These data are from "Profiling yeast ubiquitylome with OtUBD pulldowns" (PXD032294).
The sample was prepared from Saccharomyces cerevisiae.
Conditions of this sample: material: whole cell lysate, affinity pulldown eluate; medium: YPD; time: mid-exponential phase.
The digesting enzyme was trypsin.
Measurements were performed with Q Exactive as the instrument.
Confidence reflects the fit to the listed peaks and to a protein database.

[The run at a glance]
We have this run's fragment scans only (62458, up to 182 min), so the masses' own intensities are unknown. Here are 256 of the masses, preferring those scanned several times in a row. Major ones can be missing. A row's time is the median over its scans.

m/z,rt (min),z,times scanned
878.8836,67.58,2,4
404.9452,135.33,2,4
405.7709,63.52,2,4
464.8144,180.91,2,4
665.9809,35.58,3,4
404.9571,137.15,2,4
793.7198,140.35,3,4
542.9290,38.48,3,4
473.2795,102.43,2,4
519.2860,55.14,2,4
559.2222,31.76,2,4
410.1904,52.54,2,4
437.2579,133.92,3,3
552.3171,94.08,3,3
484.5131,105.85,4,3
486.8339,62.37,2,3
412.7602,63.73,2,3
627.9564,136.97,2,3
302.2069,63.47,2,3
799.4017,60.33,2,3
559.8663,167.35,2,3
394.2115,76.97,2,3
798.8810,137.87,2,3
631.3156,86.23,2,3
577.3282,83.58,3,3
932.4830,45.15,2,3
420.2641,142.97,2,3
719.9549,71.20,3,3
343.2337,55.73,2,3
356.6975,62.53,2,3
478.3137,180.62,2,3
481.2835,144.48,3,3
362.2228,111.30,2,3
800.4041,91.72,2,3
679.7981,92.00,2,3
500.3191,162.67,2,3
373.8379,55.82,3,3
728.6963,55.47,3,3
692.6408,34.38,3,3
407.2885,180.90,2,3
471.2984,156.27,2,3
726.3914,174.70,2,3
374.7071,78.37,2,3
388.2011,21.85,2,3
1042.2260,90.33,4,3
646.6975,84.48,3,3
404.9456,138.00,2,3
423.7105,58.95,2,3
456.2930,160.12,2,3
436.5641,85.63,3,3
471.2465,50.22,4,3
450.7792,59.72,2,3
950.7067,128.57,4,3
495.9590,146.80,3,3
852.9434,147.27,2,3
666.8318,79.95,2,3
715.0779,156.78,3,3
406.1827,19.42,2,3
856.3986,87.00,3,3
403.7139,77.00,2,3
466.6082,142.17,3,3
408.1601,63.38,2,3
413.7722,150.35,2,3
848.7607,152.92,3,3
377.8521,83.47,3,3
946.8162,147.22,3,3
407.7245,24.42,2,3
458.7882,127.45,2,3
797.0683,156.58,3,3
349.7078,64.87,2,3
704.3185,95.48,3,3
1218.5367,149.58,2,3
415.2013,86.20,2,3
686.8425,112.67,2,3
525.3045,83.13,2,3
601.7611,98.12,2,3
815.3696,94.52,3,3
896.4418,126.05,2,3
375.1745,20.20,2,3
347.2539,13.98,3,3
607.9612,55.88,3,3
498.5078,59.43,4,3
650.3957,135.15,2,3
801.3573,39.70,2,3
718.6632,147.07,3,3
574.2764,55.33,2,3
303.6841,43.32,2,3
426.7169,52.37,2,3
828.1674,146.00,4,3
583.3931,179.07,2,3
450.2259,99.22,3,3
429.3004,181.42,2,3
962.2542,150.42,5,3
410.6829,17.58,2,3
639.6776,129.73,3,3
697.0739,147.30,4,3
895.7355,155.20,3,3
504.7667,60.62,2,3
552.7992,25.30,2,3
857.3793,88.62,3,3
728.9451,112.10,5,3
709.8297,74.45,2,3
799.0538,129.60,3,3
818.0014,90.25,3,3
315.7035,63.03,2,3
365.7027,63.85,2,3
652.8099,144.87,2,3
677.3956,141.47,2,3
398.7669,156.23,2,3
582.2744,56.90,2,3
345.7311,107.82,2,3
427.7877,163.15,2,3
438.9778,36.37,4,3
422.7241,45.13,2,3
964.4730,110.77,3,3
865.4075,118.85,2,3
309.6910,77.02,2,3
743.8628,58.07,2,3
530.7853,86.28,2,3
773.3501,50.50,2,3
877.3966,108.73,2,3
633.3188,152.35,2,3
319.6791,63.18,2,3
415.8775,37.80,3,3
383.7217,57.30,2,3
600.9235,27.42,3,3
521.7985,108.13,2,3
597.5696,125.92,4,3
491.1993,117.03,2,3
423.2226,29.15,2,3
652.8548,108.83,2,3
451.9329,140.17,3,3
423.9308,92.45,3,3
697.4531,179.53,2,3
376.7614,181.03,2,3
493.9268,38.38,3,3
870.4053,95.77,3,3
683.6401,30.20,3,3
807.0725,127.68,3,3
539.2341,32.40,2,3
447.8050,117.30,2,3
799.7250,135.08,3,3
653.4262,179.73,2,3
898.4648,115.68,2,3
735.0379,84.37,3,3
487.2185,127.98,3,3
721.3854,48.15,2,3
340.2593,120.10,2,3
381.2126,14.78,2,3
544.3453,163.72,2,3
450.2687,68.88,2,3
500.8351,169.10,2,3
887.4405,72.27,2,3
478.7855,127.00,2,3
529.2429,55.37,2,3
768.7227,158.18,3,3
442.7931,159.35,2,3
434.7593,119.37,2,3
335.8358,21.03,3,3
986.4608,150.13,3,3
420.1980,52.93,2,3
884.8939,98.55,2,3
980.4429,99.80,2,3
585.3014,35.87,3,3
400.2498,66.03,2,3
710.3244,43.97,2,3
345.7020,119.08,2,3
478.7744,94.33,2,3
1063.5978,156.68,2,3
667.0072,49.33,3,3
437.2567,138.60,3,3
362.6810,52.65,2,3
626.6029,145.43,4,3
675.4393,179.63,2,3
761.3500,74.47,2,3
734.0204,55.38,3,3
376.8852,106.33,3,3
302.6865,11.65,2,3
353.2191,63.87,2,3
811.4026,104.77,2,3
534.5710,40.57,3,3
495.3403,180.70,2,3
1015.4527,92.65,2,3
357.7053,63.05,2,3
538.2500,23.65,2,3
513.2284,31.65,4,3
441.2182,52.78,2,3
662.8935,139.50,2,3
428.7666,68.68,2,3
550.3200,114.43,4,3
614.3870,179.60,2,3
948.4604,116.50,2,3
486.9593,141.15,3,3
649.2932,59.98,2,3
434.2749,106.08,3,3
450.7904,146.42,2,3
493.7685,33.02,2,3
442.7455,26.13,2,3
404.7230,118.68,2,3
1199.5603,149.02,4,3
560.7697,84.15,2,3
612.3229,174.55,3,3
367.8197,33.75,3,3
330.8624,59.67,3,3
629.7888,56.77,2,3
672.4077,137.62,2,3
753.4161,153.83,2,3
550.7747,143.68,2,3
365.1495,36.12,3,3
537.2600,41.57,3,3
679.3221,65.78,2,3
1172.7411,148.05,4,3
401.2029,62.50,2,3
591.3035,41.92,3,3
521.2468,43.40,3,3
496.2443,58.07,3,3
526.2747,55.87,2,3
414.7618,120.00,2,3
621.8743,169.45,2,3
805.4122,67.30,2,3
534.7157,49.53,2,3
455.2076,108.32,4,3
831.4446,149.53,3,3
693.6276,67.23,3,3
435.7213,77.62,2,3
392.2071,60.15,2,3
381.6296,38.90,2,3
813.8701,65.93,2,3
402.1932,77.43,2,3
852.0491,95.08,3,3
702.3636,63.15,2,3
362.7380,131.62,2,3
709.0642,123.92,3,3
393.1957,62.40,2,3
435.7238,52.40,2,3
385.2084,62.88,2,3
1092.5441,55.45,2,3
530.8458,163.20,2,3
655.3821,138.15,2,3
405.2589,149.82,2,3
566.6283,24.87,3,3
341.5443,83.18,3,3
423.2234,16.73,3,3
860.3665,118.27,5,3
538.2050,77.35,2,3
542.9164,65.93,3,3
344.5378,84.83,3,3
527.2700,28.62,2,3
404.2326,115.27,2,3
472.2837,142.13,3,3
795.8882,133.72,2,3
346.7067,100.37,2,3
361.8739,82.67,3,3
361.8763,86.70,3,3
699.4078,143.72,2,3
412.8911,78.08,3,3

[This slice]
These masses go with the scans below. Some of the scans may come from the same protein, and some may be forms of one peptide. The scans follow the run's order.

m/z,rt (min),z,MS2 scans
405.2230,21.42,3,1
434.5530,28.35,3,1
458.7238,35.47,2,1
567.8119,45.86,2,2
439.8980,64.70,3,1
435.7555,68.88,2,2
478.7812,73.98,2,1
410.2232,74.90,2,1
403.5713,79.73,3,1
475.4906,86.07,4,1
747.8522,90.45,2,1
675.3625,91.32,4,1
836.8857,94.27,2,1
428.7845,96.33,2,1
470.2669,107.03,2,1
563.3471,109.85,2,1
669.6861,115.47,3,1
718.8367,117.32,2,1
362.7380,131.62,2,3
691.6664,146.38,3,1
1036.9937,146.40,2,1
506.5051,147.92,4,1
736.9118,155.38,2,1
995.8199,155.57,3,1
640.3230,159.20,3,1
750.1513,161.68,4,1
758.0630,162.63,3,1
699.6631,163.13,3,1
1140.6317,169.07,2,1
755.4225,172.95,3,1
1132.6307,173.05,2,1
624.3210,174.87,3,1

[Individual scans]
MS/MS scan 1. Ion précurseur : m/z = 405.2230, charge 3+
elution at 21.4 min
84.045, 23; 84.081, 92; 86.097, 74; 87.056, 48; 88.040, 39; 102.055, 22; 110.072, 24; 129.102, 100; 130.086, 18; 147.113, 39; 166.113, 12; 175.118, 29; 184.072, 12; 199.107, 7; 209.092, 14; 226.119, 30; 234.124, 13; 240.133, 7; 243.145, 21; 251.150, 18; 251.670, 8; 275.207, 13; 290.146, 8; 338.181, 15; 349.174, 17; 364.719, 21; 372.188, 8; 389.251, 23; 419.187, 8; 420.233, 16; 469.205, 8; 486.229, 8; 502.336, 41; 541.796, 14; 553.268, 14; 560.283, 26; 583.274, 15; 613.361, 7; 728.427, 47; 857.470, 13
Proposed peptide: NNKEPELNKK
Estimated confidence: 98%
Source protein: FACT complex subunit SPT16 (SPT16, P32558)
Ion assignments:
mz,ion
129.102,y1-18
84.081,immonium K-17
86.097,immonium L/I
87.056,a1
728.427,y6
502.336,y4
147.113,y1
389.251,y3
84.045,immonium E-18
102.055,immonium E
364.719,y6(2+)
243.145,internal NK
130.086,y1-17
420.233,y7-18(2+)
583.274,b5
541.796,y9-17(2+)
857.470,y7
275.207,y2
372.188,internal NKE
251.670,y4(2+)
469.205,b4-17
486.229,b4
613.361,y5-18

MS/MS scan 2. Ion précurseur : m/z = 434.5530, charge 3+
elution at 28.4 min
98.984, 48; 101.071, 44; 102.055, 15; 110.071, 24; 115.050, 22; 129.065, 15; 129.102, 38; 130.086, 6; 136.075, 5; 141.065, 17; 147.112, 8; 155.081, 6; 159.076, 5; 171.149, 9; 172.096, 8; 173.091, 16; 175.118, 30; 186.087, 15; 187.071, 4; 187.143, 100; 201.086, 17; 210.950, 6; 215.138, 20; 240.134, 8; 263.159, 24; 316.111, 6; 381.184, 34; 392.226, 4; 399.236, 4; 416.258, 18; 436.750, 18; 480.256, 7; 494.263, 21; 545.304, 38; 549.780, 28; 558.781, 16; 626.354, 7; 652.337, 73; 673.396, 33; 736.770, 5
Proposed peptide: GGAEDAQKEQIR
Estimated confidence: 99%
Source protein: FACT complex subunit SPT16 (SPT16, P32558)
Ion assignments:
mz,ion
101.071,immonium Q
545.304,y4
673.396,y5
175.118,y1
549.780,y9-18(2+)
115.050,b2
494.263,y8(2+)
436.750,y7(2+)
416.258,y3
558.781,y9(2+)
102.055,immonium E
186.087,b3
316.111,internal AED
399.236,y3-17
392.226,y6-18(2+)

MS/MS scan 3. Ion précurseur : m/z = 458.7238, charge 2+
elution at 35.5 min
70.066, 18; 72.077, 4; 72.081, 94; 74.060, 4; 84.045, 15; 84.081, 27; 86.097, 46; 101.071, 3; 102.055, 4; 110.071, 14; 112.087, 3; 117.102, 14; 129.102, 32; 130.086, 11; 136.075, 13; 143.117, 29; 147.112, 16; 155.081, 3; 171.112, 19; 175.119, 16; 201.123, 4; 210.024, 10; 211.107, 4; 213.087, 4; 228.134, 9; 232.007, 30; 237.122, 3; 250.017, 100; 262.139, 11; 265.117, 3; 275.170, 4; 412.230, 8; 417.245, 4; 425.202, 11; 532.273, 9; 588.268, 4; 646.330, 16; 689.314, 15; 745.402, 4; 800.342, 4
Proposed peptide: VQTYYDK
Estimated confidence: 99%
Source protein: Uncharacterized protein YGR117C (YGR117C, P53270)
Ion assignments:
mz,ion
72.081,immonium V
129.102,y1-18
84.081,immonium K-17
147.112,y1
689.314,y5
84.045,immonium Q-17
136.075,immonium Y
425.202,y3
262.139,y2
130.086,y1-17
228.134,b2
211.107,b2-17
800.342,y6-17
74.060,immonium T
588.268,y4
101.071,immonium Q

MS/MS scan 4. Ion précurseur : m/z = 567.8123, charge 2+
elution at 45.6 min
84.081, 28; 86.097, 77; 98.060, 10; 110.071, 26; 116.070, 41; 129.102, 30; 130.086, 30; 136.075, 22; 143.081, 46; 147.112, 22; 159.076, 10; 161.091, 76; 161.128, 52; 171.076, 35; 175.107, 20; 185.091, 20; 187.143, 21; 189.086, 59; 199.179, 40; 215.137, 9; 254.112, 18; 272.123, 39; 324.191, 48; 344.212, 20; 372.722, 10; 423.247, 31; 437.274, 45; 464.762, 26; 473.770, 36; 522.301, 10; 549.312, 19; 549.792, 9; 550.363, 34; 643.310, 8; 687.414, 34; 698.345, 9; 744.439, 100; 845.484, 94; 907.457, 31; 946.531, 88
Proposed peptide: not identified

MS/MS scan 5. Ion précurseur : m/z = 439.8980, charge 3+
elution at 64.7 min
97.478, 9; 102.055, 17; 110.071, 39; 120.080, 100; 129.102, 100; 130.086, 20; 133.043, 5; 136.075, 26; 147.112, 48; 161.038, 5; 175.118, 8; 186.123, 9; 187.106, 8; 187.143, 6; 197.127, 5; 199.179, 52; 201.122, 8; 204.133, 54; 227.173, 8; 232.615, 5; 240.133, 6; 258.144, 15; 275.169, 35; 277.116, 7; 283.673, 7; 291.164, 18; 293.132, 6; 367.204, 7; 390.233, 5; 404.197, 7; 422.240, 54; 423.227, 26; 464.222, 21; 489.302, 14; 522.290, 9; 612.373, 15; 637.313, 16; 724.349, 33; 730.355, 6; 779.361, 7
Proposed peptide: KTHNLSDVFEK
Estimated confidence: 99%
Source protein: Histone acetyltransferase type B catalytic subunit (HAT1, Q12341)
Ion assignments:
mz,ion
129.102,y1-18
120.080,immonium F
147.112,y1
110.071,immonium H
724.349,y6
423.227,y3
464.222,b4-17
130.086,y1-17
102.055,immonium E
637.313,y5
258.144,y2-18
522.290,y4
201.122,internal LS
367.204,b3
779.361,b7-17
277.116,internal FE
232.615,b4-17(2+)

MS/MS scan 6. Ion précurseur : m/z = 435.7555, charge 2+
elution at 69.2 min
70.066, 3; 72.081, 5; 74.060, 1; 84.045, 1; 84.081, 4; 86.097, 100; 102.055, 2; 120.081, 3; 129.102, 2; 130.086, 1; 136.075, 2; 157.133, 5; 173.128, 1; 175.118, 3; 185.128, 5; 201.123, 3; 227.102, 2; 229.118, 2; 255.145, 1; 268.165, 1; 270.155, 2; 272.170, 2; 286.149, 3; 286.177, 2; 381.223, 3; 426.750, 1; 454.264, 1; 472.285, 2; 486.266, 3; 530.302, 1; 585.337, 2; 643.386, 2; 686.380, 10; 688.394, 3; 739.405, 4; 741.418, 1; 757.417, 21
Proposed peptide: IATLTSHK
Estimated confidence: 90%
Source protein: Synaptonemal complex protein ZIP1 (ZIP1, P31111)
Ion assignments:
mz,ion
86.097,immonium L/I
757.417,y7
686.380,y6
185.128,b2
157.133,a2
739.405,y7-18
84.081,immonium K-17
286.177,b3
585.337,y5
129.102,y1-18
268.165,b3-18
426.750,prec-18(2+)
74.060,immonium T
130.086,y1-17

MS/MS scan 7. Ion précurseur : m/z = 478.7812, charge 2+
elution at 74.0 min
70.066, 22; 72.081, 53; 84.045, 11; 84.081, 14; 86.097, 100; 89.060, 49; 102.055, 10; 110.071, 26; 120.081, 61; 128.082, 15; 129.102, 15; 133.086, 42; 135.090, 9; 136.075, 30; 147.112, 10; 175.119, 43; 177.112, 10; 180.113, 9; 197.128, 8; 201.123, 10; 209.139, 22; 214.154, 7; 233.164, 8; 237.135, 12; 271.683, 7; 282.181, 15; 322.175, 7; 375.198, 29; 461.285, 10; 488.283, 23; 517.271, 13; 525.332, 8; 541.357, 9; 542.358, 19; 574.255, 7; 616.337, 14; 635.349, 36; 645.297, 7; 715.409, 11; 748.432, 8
Proposed peptide: QLVVGGLDR
Estimated confidence: 95%
Source protein: Lysine--tRNA ligase, cytoplasmic (KRS1, P15180)
Ion assignments:
mz,ion
86.097,immonium L/I
72.081,immonium V
175.119,y1
616.337,y6
517.271,y5
84.045,immonium Q-17
715.409,y7
214.154,a2

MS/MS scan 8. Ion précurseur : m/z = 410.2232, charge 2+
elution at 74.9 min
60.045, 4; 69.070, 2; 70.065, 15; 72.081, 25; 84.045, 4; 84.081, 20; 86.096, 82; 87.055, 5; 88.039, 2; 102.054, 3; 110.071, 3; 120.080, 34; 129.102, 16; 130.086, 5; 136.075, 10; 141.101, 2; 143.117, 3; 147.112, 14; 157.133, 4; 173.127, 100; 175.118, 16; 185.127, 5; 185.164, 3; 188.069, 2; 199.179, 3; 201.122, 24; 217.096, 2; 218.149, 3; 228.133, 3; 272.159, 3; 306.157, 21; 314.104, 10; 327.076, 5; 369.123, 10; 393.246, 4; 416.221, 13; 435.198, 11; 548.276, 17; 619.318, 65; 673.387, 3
Proposed peptide: SLALEMR
Estimated confidence: 99%
Source protein: Protein SHQ1 (SHQ1, P40486)
Ion assignments:
mz,ion
173.127,a2
86.096,immonium L/I
619.318,y5
201.122,b2
306.157,y2
548.276,y4
175.118,y1
435.198,y3
185.127,internal LA
84.045,immonium E-18
157.133,internal LA-28
60.045,a1
102.054,immonium E
272.159,b3

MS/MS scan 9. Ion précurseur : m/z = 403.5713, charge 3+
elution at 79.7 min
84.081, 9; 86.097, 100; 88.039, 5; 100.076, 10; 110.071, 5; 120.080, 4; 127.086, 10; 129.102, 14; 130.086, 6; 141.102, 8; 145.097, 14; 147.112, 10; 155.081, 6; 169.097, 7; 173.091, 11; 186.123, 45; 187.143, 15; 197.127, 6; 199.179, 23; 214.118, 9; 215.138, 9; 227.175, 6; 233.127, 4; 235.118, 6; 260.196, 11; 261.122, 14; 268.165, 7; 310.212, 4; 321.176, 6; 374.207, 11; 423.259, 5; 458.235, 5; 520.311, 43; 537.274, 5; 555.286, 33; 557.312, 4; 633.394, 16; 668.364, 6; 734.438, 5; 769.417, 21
Proposed peptide: NVIITLPHSSK
Estimated confidence: 99%
Source protein: Heme A synthase COX15 (COX15, P40086)
Ion assignments:
mz,ion
86.097,immonium L/I
186.123,a2
555.286,y5
199.179,internal II-28
769.417,y7
187.143,internal IT-28
129.102,y1-18
147.112,y1
84.081,immonium K-17
214.118,b2
215.138,internal IT
197.127,internal IT-18
321.176,y3
235.118,internal PH
130.086,y1-17
227.175,internal II
668.364,y6
423.259,b4-17
734.438,b7-17
110.071,immonium H
537.274,y5-18
458.235,y4

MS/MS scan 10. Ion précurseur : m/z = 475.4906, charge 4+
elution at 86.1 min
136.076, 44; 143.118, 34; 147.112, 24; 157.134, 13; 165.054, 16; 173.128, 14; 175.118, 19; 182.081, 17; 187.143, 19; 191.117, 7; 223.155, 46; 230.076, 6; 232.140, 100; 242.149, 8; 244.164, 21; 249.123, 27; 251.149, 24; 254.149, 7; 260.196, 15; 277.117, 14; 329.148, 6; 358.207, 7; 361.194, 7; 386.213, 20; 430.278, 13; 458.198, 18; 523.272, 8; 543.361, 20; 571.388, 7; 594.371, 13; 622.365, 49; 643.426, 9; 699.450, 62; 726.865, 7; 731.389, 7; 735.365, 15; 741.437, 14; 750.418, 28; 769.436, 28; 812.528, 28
Proposed peptide: FEGIAIQSHEDWKNPK
Estimated confidence: 75%
Source protein: NADP-dependent alcohol dehydrogenase 6 (ADH6, Q04894), if the peptide is right
Ion assignments:
mz,ion
249.123,a2
147.112,y1
244.164,y2
277.117,b2
358.207,y3
726.865,y12(2+)

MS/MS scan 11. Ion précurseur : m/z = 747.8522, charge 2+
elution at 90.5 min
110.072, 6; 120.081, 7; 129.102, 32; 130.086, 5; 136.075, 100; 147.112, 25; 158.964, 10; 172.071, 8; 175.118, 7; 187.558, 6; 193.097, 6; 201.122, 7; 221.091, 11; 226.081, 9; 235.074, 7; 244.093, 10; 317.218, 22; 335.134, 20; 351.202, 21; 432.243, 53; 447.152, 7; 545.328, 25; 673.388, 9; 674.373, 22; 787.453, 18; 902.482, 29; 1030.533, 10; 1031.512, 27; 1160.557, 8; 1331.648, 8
Proposed peptide: YGNEEDLEIN(deam)GIK
Estimated confidence: 99%
Source protein: Protein SHQ1 (SHQ1, P40486)
Ion assignments:
mz,ion
136.075,immonium Y
432.243,y4
129.102,y1-18
902.482,y8
1031.512,y9
545.328,y5
147.112,y1
674.373,y6
317.218,y3
335.134,b3
787.453,y7
221.091,b2
244.093,internal NE
226.081,internal NE-18
1160.557,y10
172.071,internal GN
447.152,b4-17
193.097,a2
130.086,y1-17

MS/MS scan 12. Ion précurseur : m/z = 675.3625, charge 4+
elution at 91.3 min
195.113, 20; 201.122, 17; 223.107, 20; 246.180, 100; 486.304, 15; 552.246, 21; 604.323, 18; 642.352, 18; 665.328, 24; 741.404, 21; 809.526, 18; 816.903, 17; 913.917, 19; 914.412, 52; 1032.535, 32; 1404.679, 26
Proposed peptide: KTQKPLIQEVETDGVSNNIKDDVK
Estimated confidence: 90%
Source protein: Protein SHQ1 (SHQ1, P40486)
Ion assignments:
mz,ion
246.180,y2
1032.535,y9
1404.679,y13
604.323,y5
809.526,b7
816.903,y15(2+)
486.304,b4

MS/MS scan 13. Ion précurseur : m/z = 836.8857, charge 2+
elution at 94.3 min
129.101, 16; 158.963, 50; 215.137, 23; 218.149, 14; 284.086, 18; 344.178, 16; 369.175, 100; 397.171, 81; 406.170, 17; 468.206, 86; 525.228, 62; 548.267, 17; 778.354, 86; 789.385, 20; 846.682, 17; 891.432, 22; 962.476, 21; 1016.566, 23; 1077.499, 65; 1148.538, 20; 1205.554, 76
Proposed peptide: (pyro)-QGDLAGADALTENTDAK
Estimated confidence: 99%
Source protein: Protein SHQ1 (SHQ1, P40486)
Ion assignments:
mz,ion
369.175,a4
778.354,y7
468.206,b5
397.171,b4
1205.554,y12
1077.499,y10
525.228,b6
215.137,internal LT
891.432,y8
962.476,y9
1148.538,y11
284.086,b3
548.267,y5
129.101,y1-18
344.178,internal LTE
218.149,y2

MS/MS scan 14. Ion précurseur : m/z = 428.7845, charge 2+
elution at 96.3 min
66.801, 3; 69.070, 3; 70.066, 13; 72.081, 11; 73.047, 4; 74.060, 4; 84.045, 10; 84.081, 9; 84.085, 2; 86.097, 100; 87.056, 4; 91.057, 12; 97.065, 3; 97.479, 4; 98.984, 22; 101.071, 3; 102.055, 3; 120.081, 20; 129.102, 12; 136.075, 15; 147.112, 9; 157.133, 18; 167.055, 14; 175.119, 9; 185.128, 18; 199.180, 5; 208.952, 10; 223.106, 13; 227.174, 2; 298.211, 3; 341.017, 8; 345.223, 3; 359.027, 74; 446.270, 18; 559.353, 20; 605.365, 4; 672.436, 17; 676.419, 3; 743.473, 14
Proposed peptide: IAIITGIR
Estimated confidence: 99%
Source protein: Protein SHQ1 (SHQ1, P40486)
Ion assignments:
mz,ion
86.097,immonium L/I
559.353,y5
185.128,b2
446.270,y4
157.133,a2
672.436,y6
743.473,y7
175.119,y1
199.180,internal II-28
74.060,immonium T
345.223,y3
298.211,b3
227.174,internal II

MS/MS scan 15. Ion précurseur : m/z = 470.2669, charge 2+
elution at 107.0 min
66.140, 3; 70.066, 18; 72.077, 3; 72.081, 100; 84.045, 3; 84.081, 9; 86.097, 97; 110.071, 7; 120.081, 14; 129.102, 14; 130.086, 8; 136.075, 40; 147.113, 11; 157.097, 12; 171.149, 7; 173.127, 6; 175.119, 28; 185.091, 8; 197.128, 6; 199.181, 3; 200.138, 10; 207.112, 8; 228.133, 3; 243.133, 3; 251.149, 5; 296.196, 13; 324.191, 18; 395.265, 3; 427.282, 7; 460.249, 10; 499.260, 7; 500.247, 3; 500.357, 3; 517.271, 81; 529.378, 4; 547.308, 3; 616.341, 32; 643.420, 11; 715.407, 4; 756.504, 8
Against scan 7, this peptide measures about 17.03 Da lighter. Shared peaks include scan 7's y1, y5, y6 and y7.
Proposed peptide: (pyro)-QLVVGGLDR
Estimated confidence: 99%
Source protein: Lysine--tRNA ligase, cytoplasmic (KRS1, P15180)
Ion assignments:
mz,ion
72.081,immonium V
86.097,immonium L/I
517.271,y5
616.341,y6
175.119,y1
324.191,b3
129.102,internal VG-28
296.196,a3
157.097,internal VG
460.249,y4
207.112,b2-18
499.260,y5-18
197.128,a2
715.407,y7
84.045,a1
500.247,y5-17
228.133,internal GGL

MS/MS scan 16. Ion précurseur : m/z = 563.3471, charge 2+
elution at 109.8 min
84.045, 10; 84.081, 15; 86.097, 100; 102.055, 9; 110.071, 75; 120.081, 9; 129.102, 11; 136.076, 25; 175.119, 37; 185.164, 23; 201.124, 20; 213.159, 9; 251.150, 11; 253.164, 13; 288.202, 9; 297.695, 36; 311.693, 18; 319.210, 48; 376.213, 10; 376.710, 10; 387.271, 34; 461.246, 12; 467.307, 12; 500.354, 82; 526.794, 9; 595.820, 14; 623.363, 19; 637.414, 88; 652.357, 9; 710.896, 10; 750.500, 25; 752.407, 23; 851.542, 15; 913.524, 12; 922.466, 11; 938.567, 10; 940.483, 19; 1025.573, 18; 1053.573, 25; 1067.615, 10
Proposed peptide: no confident match

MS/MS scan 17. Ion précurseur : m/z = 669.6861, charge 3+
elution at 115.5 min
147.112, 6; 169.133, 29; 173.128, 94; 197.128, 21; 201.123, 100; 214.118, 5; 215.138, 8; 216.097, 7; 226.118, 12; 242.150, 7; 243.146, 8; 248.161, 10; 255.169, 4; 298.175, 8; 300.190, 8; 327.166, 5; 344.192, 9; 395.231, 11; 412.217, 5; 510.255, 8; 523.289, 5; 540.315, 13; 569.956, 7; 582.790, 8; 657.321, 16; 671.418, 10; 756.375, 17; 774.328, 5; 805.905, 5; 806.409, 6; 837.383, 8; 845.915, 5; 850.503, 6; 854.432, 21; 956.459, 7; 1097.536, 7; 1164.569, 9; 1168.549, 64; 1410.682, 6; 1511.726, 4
Proposed peptide: TVVPVTNKPDAEVFDFTK
Estimated confidence: 99%
Source protein: AMP deaminase (AMD1, P15274)
Ion assignments:
mz,ion
201.123,b2
173.128,a2
1168.549,y10
169.133,internal VP-28
854.432,y15(2+)
197.128,internal VP
756.375,y13(2+)
657.321,y5
540.315,internal PVTNK
395.231,y3
248.161,y2
344.192,internal TNK
300.190,b3
298.175,internal PVT
510.255,y4
243.146,internal NK
956.459,y8
569.956,y15(3+)
216.097,internal TN
147.112,y1
1410.682,y12
806.409,y14(2+) isotope
805.905,y14(2+)
845.915,y15-17(2+)
412.217,internal PVTN
1511.726,y13

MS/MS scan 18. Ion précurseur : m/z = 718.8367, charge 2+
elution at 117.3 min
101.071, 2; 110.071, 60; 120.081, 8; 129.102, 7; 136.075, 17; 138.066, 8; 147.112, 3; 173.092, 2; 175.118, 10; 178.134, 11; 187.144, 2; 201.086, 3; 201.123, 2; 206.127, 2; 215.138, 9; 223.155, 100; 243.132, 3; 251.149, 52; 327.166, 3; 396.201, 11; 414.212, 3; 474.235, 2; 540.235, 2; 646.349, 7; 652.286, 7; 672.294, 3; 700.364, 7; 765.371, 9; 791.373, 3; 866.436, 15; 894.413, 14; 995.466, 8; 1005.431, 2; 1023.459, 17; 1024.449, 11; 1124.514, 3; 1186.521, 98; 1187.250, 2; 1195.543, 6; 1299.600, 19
Proposed peptide: HIYEEIC(mmts)SQLR
Estimated confidence: 99%
Source protein: Exportin-1 (CRM1, P30822)
Ion assignments:
mz,ion
223.155,a2
1186.521,y9
110.071,immonium H
251.149,b2
1299.600,y10
136.075,immonium Y
1023.459,y8
894.413,y7
396.201,b3-18
175.118,y1
765.371,y6
215.138,internal EI-28
652.286,y5
414.212,b3
243.132,internal EI
672.294,b5
101.071,immonium Q

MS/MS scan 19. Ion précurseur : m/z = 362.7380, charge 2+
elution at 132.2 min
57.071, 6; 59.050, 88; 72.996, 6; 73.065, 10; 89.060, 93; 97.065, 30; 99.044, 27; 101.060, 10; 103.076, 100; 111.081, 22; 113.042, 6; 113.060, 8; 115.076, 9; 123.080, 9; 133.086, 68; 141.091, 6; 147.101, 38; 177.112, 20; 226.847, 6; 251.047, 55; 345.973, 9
Proposed peptide: no peptide assigned

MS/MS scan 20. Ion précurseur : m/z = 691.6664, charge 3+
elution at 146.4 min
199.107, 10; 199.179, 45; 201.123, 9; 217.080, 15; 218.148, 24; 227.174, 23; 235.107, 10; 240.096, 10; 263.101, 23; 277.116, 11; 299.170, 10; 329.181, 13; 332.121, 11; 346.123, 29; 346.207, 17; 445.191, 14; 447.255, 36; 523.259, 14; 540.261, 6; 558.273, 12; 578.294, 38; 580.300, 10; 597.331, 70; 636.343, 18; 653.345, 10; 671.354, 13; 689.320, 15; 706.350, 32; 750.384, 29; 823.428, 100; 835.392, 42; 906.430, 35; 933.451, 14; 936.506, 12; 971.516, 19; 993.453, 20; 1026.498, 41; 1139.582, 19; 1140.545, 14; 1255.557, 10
Proposed peptide: LLSEEVFDFSAEQMTQAK
Estimated confidence: 99%
Source protein: Exportin-1 (CRM1, P30822)
Ion assignments:
mz,ion
199.179,a2
835.392,y7
578.294,y5
447.255,y4
906.430,y8
706.350,y6
346.123,internal SEE
218.148,y2
227.174,b2
263.101,internal FD
993.453,y9
346.207,y3
217.080,internal SE
689.320,y6-17
933.451,b8
445.191,internal SEEV
329.181,y3-17
671.354,b6
653.345,b6-18
235.107,internal FS
1255.557,y11
201.123,y2-17

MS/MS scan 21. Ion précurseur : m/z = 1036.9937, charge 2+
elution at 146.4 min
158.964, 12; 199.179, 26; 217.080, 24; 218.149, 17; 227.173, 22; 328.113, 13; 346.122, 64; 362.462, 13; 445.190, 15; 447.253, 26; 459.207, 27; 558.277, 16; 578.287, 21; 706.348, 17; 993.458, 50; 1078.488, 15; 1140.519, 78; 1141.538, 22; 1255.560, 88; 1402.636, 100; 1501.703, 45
Same neutral mass as scan 20, in a different charge state and at about the same time. Recurring here: that scan's b2, y2, y4, y5, y6, y9 and y11.
Proposed peptide: LLSEEVFDFSAEQMTQAK
Estimated confidence: 99%
Source protein: Exportin-1 (CRM1, P30822)
Ion assignments:
mz,ion
1402.636,y12
1255.560,y11
1140.519,y10
346.122,internal SEE
993.458,y9
1501.703,y13
459.207,internal LSEE
199.179,a2
447.253,y4
217.080,internal SE
227.173,b2
578.287,y5
706.348,y6
218.149,y2
445.190,internal SEEV
328.113,internal SEE-18

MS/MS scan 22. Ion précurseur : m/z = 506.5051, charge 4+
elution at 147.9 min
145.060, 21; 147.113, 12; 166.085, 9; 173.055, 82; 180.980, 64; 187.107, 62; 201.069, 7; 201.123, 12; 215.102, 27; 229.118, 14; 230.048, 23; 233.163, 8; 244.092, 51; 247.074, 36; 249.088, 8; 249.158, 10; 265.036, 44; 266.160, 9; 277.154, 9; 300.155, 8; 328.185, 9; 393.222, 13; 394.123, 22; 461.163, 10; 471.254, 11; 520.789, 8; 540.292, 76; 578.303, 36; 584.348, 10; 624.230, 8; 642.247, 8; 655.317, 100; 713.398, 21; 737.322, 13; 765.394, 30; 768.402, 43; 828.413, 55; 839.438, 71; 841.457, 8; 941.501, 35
Proposed peptide: YDDFTLIDVLDETAHKK
Estimated confidence: 99%
Source protein: Cytosolic iron-sulfur protein assembly protein 1 (CIA1, Q05583)
Ion assignments:
mz,ion
828.413,y7
578.303,y10(2+)
941.501,y8
394.123,b3
713.398,y6
147.113,y1
471.254,y8(2+)
584.348,y5
328.185,internal IDV
624.230,b5-18
520.789,y9(2+)

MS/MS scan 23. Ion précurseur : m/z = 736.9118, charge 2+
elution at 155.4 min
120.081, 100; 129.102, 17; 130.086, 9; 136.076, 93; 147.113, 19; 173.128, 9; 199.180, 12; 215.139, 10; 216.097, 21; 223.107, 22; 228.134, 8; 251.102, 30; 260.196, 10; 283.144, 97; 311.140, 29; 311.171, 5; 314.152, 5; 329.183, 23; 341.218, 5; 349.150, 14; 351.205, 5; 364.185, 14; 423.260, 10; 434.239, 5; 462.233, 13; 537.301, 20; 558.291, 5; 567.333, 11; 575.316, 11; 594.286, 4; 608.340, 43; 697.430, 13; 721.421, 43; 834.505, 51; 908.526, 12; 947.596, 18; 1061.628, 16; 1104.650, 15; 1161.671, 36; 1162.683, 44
Proposed peptide: FYTNLLIANYLK
Estimated confidence: 99%
Source protein: Uncharacterized protein YGR117C (YGR117C, P53270)
Ion assignments:
mz,ion
120.081,immonium F
283.144,a2
136.076,immonium Y
834.505,y7
1162.683,y10
608.340,y5
721.421,y6
311.140,b2
329.183,internal TNL
216.097,internal TN
537.301,y4
147.113,y1
947.596,y8
129.102,y1-18
1061.628,y9
349.150,internal ANY
462.233,internal IANY
423.260,y3
260.196,y2
130.086,y1-17
228.134,internal NL
311.171,internal TNL-18
341.218,internal NLL

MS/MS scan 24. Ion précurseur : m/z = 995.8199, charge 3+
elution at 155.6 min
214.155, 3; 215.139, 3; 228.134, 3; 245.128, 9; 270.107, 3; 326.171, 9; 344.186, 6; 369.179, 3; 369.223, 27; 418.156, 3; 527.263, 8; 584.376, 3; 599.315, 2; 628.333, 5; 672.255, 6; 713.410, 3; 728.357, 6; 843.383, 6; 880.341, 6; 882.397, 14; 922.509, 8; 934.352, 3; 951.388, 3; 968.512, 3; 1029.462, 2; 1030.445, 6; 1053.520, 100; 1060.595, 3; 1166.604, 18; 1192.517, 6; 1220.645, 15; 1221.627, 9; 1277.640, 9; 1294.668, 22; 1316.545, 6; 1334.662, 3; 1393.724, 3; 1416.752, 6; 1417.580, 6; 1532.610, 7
Proposed peptide: DSQSANNYALQLADTVQIPLDETEPPR
Estimated confidence: 90%
Source protein: FACT complex subunit SPT16 (SPT16, P32558)
Ion assignments:
mz,ion
1053.520,y9
369.223,y3
1294.668,y11
1166.604,y10
1277.640,y11-17
326.171,internal PLD
527.263,y9(2+)
843.383,y7
1192.517,b11
728.357,y6
880.341,b8
934.352,b9-17
228.134,internal VQ
418.156,b4
951.388,b9
1393.724,y12
599.315,y5

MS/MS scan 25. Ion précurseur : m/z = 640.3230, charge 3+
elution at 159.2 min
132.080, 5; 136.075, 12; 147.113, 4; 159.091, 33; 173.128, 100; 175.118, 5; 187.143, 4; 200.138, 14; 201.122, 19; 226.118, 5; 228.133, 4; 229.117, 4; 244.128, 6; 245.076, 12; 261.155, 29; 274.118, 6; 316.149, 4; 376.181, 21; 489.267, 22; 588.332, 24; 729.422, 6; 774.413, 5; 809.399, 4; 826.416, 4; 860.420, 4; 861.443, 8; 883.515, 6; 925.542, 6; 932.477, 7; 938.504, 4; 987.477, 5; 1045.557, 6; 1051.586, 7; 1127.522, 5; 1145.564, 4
Proposed peptide: SLDEWDKLASWVIDNK
Estimated confidence: 99%
Source protein: AMP deaminase (AMD1, P15274)
Ion assignments:
mz,ion
173.128,a2
159.091,immonium W
261.155,y2
588.332,y5
489.267,y4
376.181,y3
201.122,b2
245.076,internal DE
861.443,y7
932.477,y8
244.128,y2-17
274.118,internal SW
1045.557,y9
774.413,y6
1127.522,b10-18
987.477,b8
229.117,internal LD
147.113,y1
316.149,b3

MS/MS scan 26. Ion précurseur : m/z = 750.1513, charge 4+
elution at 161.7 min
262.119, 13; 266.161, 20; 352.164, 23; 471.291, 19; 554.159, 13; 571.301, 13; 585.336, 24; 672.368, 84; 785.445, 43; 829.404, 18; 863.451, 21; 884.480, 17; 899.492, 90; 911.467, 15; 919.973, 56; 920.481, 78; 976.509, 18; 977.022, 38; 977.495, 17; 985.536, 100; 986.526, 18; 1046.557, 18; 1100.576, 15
Proposed peptide: KLQSNVVDILFHNSENLFNLSSLTHK
Estimated confidence: 90%
Source protein: Protein transport protein SEC39 (SEC39, Q12745)
Ion assignments:
mz,ion
899.492,y8
672.368,y6
920.481,b16(2+) isotope
919.973,b16(2+)
785.445,y7
585.336,y5
266.161,y2-18
976.509,b17(2+)
1046.557,y9
884.480,b8
911.467,b16-17(2+)
262.119,internal FN

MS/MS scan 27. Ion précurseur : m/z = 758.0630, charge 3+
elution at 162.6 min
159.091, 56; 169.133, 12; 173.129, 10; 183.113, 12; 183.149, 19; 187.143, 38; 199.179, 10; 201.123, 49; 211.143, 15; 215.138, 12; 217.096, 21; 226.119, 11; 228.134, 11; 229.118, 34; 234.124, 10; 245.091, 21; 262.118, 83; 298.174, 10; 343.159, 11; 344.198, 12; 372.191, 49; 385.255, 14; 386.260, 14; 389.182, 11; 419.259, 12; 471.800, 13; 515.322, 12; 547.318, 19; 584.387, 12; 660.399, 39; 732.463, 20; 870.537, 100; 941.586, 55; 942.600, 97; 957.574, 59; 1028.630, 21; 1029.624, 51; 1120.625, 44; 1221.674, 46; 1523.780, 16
Proposed peptide: FNFDLLDWTYSPIIQSGKK
Estimated confidence: 90%
Source protein: FACT complex subunit SPT16 (SPT16, P32558)
Ion assignments:
mz,ion
870.537,y8
262.118,b2
957.574,y9
159.091,immonium W
201.123,internal DL-28
1221.674,y11
1120.625,y10
660.399,y6
229.118,internal DL
245.091,b2-17
183.149,internal PI-28
547.318,y5
211.143,internal PI
419.259,y4
234.124,a2
298.174,internal SPI

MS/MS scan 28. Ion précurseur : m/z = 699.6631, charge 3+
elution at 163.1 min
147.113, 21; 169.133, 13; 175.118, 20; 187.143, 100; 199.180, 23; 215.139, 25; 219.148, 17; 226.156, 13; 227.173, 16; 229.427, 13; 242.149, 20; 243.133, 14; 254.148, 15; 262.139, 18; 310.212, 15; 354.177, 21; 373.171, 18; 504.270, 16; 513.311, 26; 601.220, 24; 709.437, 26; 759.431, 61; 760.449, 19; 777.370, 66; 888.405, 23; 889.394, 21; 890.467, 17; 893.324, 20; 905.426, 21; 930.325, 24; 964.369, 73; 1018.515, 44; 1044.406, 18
Proposed peptide: GHGSC(mmts)LYEAIIQSWLEDK selected as M+2
Estimated confidence: 99%
Source protein: Histone acetyltransferase type B catalytic subunit (HAT1, Q12341)
Ion assignments:
mz,ion
964.369,b9
777.370,y6
1018.515,y8
601.220,b6
888.405,y7-17
147.113,y1
905.426,y7
893.324,b8
373.171,y3-18
262.139,y2
504.270,y4

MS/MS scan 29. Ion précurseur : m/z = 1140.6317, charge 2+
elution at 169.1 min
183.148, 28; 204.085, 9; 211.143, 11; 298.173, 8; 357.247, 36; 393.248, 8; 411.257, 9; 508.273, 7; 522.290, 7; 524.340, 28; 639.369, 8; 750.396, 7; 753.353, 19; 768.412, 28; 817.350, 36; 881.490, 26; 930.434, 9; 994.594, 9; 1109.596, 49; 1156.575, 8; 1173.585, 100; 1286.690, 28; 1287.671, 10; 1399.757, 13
Proposed peptide: ELDPISLILIPGETM(ox)WVPIK
Estimated confidence: 90%
Source protein: 26S proteasome regulatory subunit RPN13 (RPN13, O13563)
Ion assignments:
mz,ion
1173.585,y10
1109.596,y10-64
357.247,y3
768.412,b7
524.340,internal PISLI
1286.690,y11
183.148,internal PI-28
881.490,b8
1399.757,y12
211.143,internal PI
994.594,b9
411.257,internal PISL
298.173,internal PIS
1156.575,y10-17
750.396,b7-18

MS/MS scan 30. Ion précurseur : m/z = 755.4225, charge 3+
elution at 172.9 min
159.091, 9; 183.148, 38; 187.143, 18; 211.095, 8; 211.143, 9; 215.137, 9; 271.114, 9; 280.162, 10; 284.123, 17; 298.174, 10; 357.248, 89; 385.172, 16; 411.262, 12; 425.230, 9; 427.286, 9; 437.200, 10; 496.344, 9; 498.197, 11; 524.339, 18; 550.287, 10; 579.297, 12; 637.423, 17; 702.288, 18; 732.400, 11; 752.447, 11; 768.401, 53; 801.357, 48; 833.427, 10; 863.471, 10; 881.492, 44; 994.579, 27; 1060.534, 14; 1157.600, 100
Compared with scan 29, the neutral mass is about 16.00 Da lighter. The peaks in common include that scan's b7, b8, b9 and y3. Shifted by that mass: that scan's y10 to 1157.600.
Proposed peptide: ELDPISLILIPGETMWVPIK
Estimated confidence: 90%
Source protein: 26S proteasome regulatory subunit RPN13 (RPN13, O13563)
Ion assignments:
mz,ion
1157.600,y10
357.248,y3
768.401,b7
881.492,b8
183.148,internal PI-28
994.579,b9
702.288,internal PGETMW
524.339,internal PISLI
284.123,internal PGE
637.423,internal PISLIL
385.172,internal PGET
1060.534,y9
579.297,y10(2+)
437.200,b4-18
298.174,internal PIS
863.471,b8-18
280.162,internal PIS-18
550.287,b5-18
159.091,immonium W
427.286,internal ISLI
211.143,internal PI
215.137,a2

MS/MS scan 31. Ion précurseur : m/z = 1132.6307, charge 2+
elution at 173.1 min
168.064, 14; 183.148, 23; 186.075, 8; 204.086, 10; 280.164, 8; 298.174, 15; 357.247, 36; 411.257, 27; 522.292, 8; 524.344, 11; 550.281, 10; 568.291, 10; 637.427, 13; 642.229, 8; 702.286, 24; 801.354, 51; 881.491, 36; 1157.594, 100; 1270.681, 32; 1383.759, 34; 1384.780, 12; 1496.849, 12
Same neutral mass as scan 30, at another charge and at about the same time. Recurring here: that scan's b8, y3 and y10.
Proposed peptide: ELDPISLILIPGETMWVPIK
Estimated confidence: 90%
Source protein: 26S proteasome regulatory subunit RPN13 (RPN13, O13563)
Ion assignments:
mz,ion
1157.594,y10
357.247,y3
881.491,b8
1383.759,y12
1270.681,y11
411.257,internal PISL
702.286,internal PGETMW
298.174,internal PIS
637.427,internal PISLIL
1496.849,y13
524.344,internal PISLI
550.281,b5-18
568.291,b5
280.164,internal PIS-18

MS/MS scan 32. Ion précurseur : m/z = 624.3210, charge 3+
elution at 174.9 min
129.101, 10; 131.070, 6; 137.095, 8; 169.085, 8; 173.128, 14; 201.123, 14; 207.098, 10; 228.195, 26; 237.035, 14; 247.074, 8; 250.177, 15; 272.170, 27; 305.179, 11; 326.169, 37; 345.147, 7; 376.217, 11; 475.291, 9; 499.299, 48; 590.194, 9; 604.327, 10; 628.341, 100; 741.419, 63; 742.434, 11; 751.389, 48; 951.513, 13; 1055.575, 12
Proposed peptide: DC(mmts)PLDIISNLLELNPR
Estimated confidence: 90%
Source protein: Protein transport protein SEC39 (SEC39, Q12745)
Ion assignments:
mz,ion
628.341,y5
741.419,y6
499.299,y4
326.169,internal PLD
272.170,y2
173.128,internal IS-28
201.123,internal IS
237.035,a2
951.513,y8-17
1055.575,y9
590.194,b5

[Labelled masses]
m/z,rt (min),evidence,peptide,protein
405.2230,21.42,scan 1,NNKEPELNKK,SPT16
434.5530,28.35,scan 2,GGAEDAQKEQIR,SPT16
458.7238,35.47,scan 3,VQTYYDK,YGR117C
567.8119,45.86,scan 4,not assigned,-
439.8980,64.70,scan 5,KTHNLSDVFEK,HAT1
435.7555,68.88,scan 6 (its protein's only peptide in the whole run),IATLTSHK,ZIP1 (rests on one peptide)
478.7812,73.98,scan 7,QLVVGGLDR,KRS1
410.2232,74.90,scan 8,SLALEMR,SHQ1
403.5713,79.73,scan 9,NVIITLPHSSK,COX15
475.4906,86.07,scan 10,FEGIAIQSHEDWKNPK (uncertain),"ADH6, if the peptide is right"
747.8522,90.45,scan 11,YGNEEDLEIN(deam)GIK,SHQ1
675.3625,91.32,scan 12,KTQKPLIQEVETDGVSNNIKDDVK,SHQ1
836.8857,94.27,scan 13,(pyro)-QGDLAGADALTENTDAK,SHQ1
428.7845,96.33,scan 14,IAIITGIR,SHQ1
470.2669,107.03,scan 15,(pyro)-QLVVGGLDR,KRS1
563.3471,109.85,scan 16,not assigned,-
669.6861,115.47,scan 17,TVVPVTNKPDAEVFDFTK,AMD1
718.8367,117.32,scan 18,HIYEEIC(mmts)SQLR,CRM1
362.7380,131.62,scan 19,not assigned,-
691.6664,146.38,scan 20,LLSEEVFDFSAEQMTQAK,CRM1
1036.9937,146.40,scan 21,LLSEEVFDFSAEQMTQAK,CRM1
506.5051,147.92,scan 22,YDDFTLIDVLDETAHKK,CIA1
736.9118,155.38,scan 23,FYTNLLIANYLK,YGR117C
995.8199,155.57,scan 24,DSQSANNYALQLADTVQIPLDETEPPR,SPT16
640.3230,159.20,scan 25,SLDEWDKLASWVIDNK,AMD1
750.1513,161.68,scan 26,KLQSNVVDILFHNSENLFNLSSLTHK,SEC39
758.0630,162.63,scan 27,FNFDLLDWTYSPIIQSGKK,SPT16
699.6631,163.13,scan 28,GHGSC(mmts)LYEAIIQSWLEDK selected as M+2,HAT1
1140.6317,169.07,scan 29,ELDPISLILIPGETM(ox)WVPIK,RPN13
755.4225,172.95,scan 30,ELDPISLILIPGETMWVPIK,RPN13
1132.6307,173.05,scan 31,ELDPISLILIPGETMWVPIK,RPN13
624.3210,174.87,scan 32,DC(mmts)PLDIISNLLELNPR,SEC39

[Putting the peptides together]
- Scans 1, 2, 24 and 27: 4 peptides of FACT complex subunit SPT16 (SPT16, P32558). These scans cover residues 106-115, 248-266, 405-431 and 486-497 of its 1035 residues.
- Scans 3 and 23: 2 peptides of Uncharacterized protein YGR117C (YGR117C, P53270). These scans cover residues 9-20 and 377-383 of its 476 residues.
- Scans 5 and 28: 2 peptides of Histone acetyltransferase type B catalytic subunit (HAT1, Q12341). These scans cover residues 113-123 and 230-247 of its 374 residues.
- Scans 8, 11, 12, 13 and 14: 5 peptides of Protein SHQ1 (SHQ1, P40486). These scans cover residues 100-140, 230-242, 367-374 and 449-455 of its 507 residues.
- Scans 17 and 25: 2 peptides of AMP deaminase (AMD1, P15274). These scans cover residues 241-258 and 491-506 of its 810 residues.
- Scans 18, 20 and 21: 2 peptides of Exportin-1 (CRM1, P30822). These scans cover residues 161-178 and 418-428 of its 1084 residues.
- Scans 26 and 32: 2 peptides of Protein transport protein SEC39 (SEC39, Q12745). These scans cover residues 272-297 and 523-538 of its 709 residues.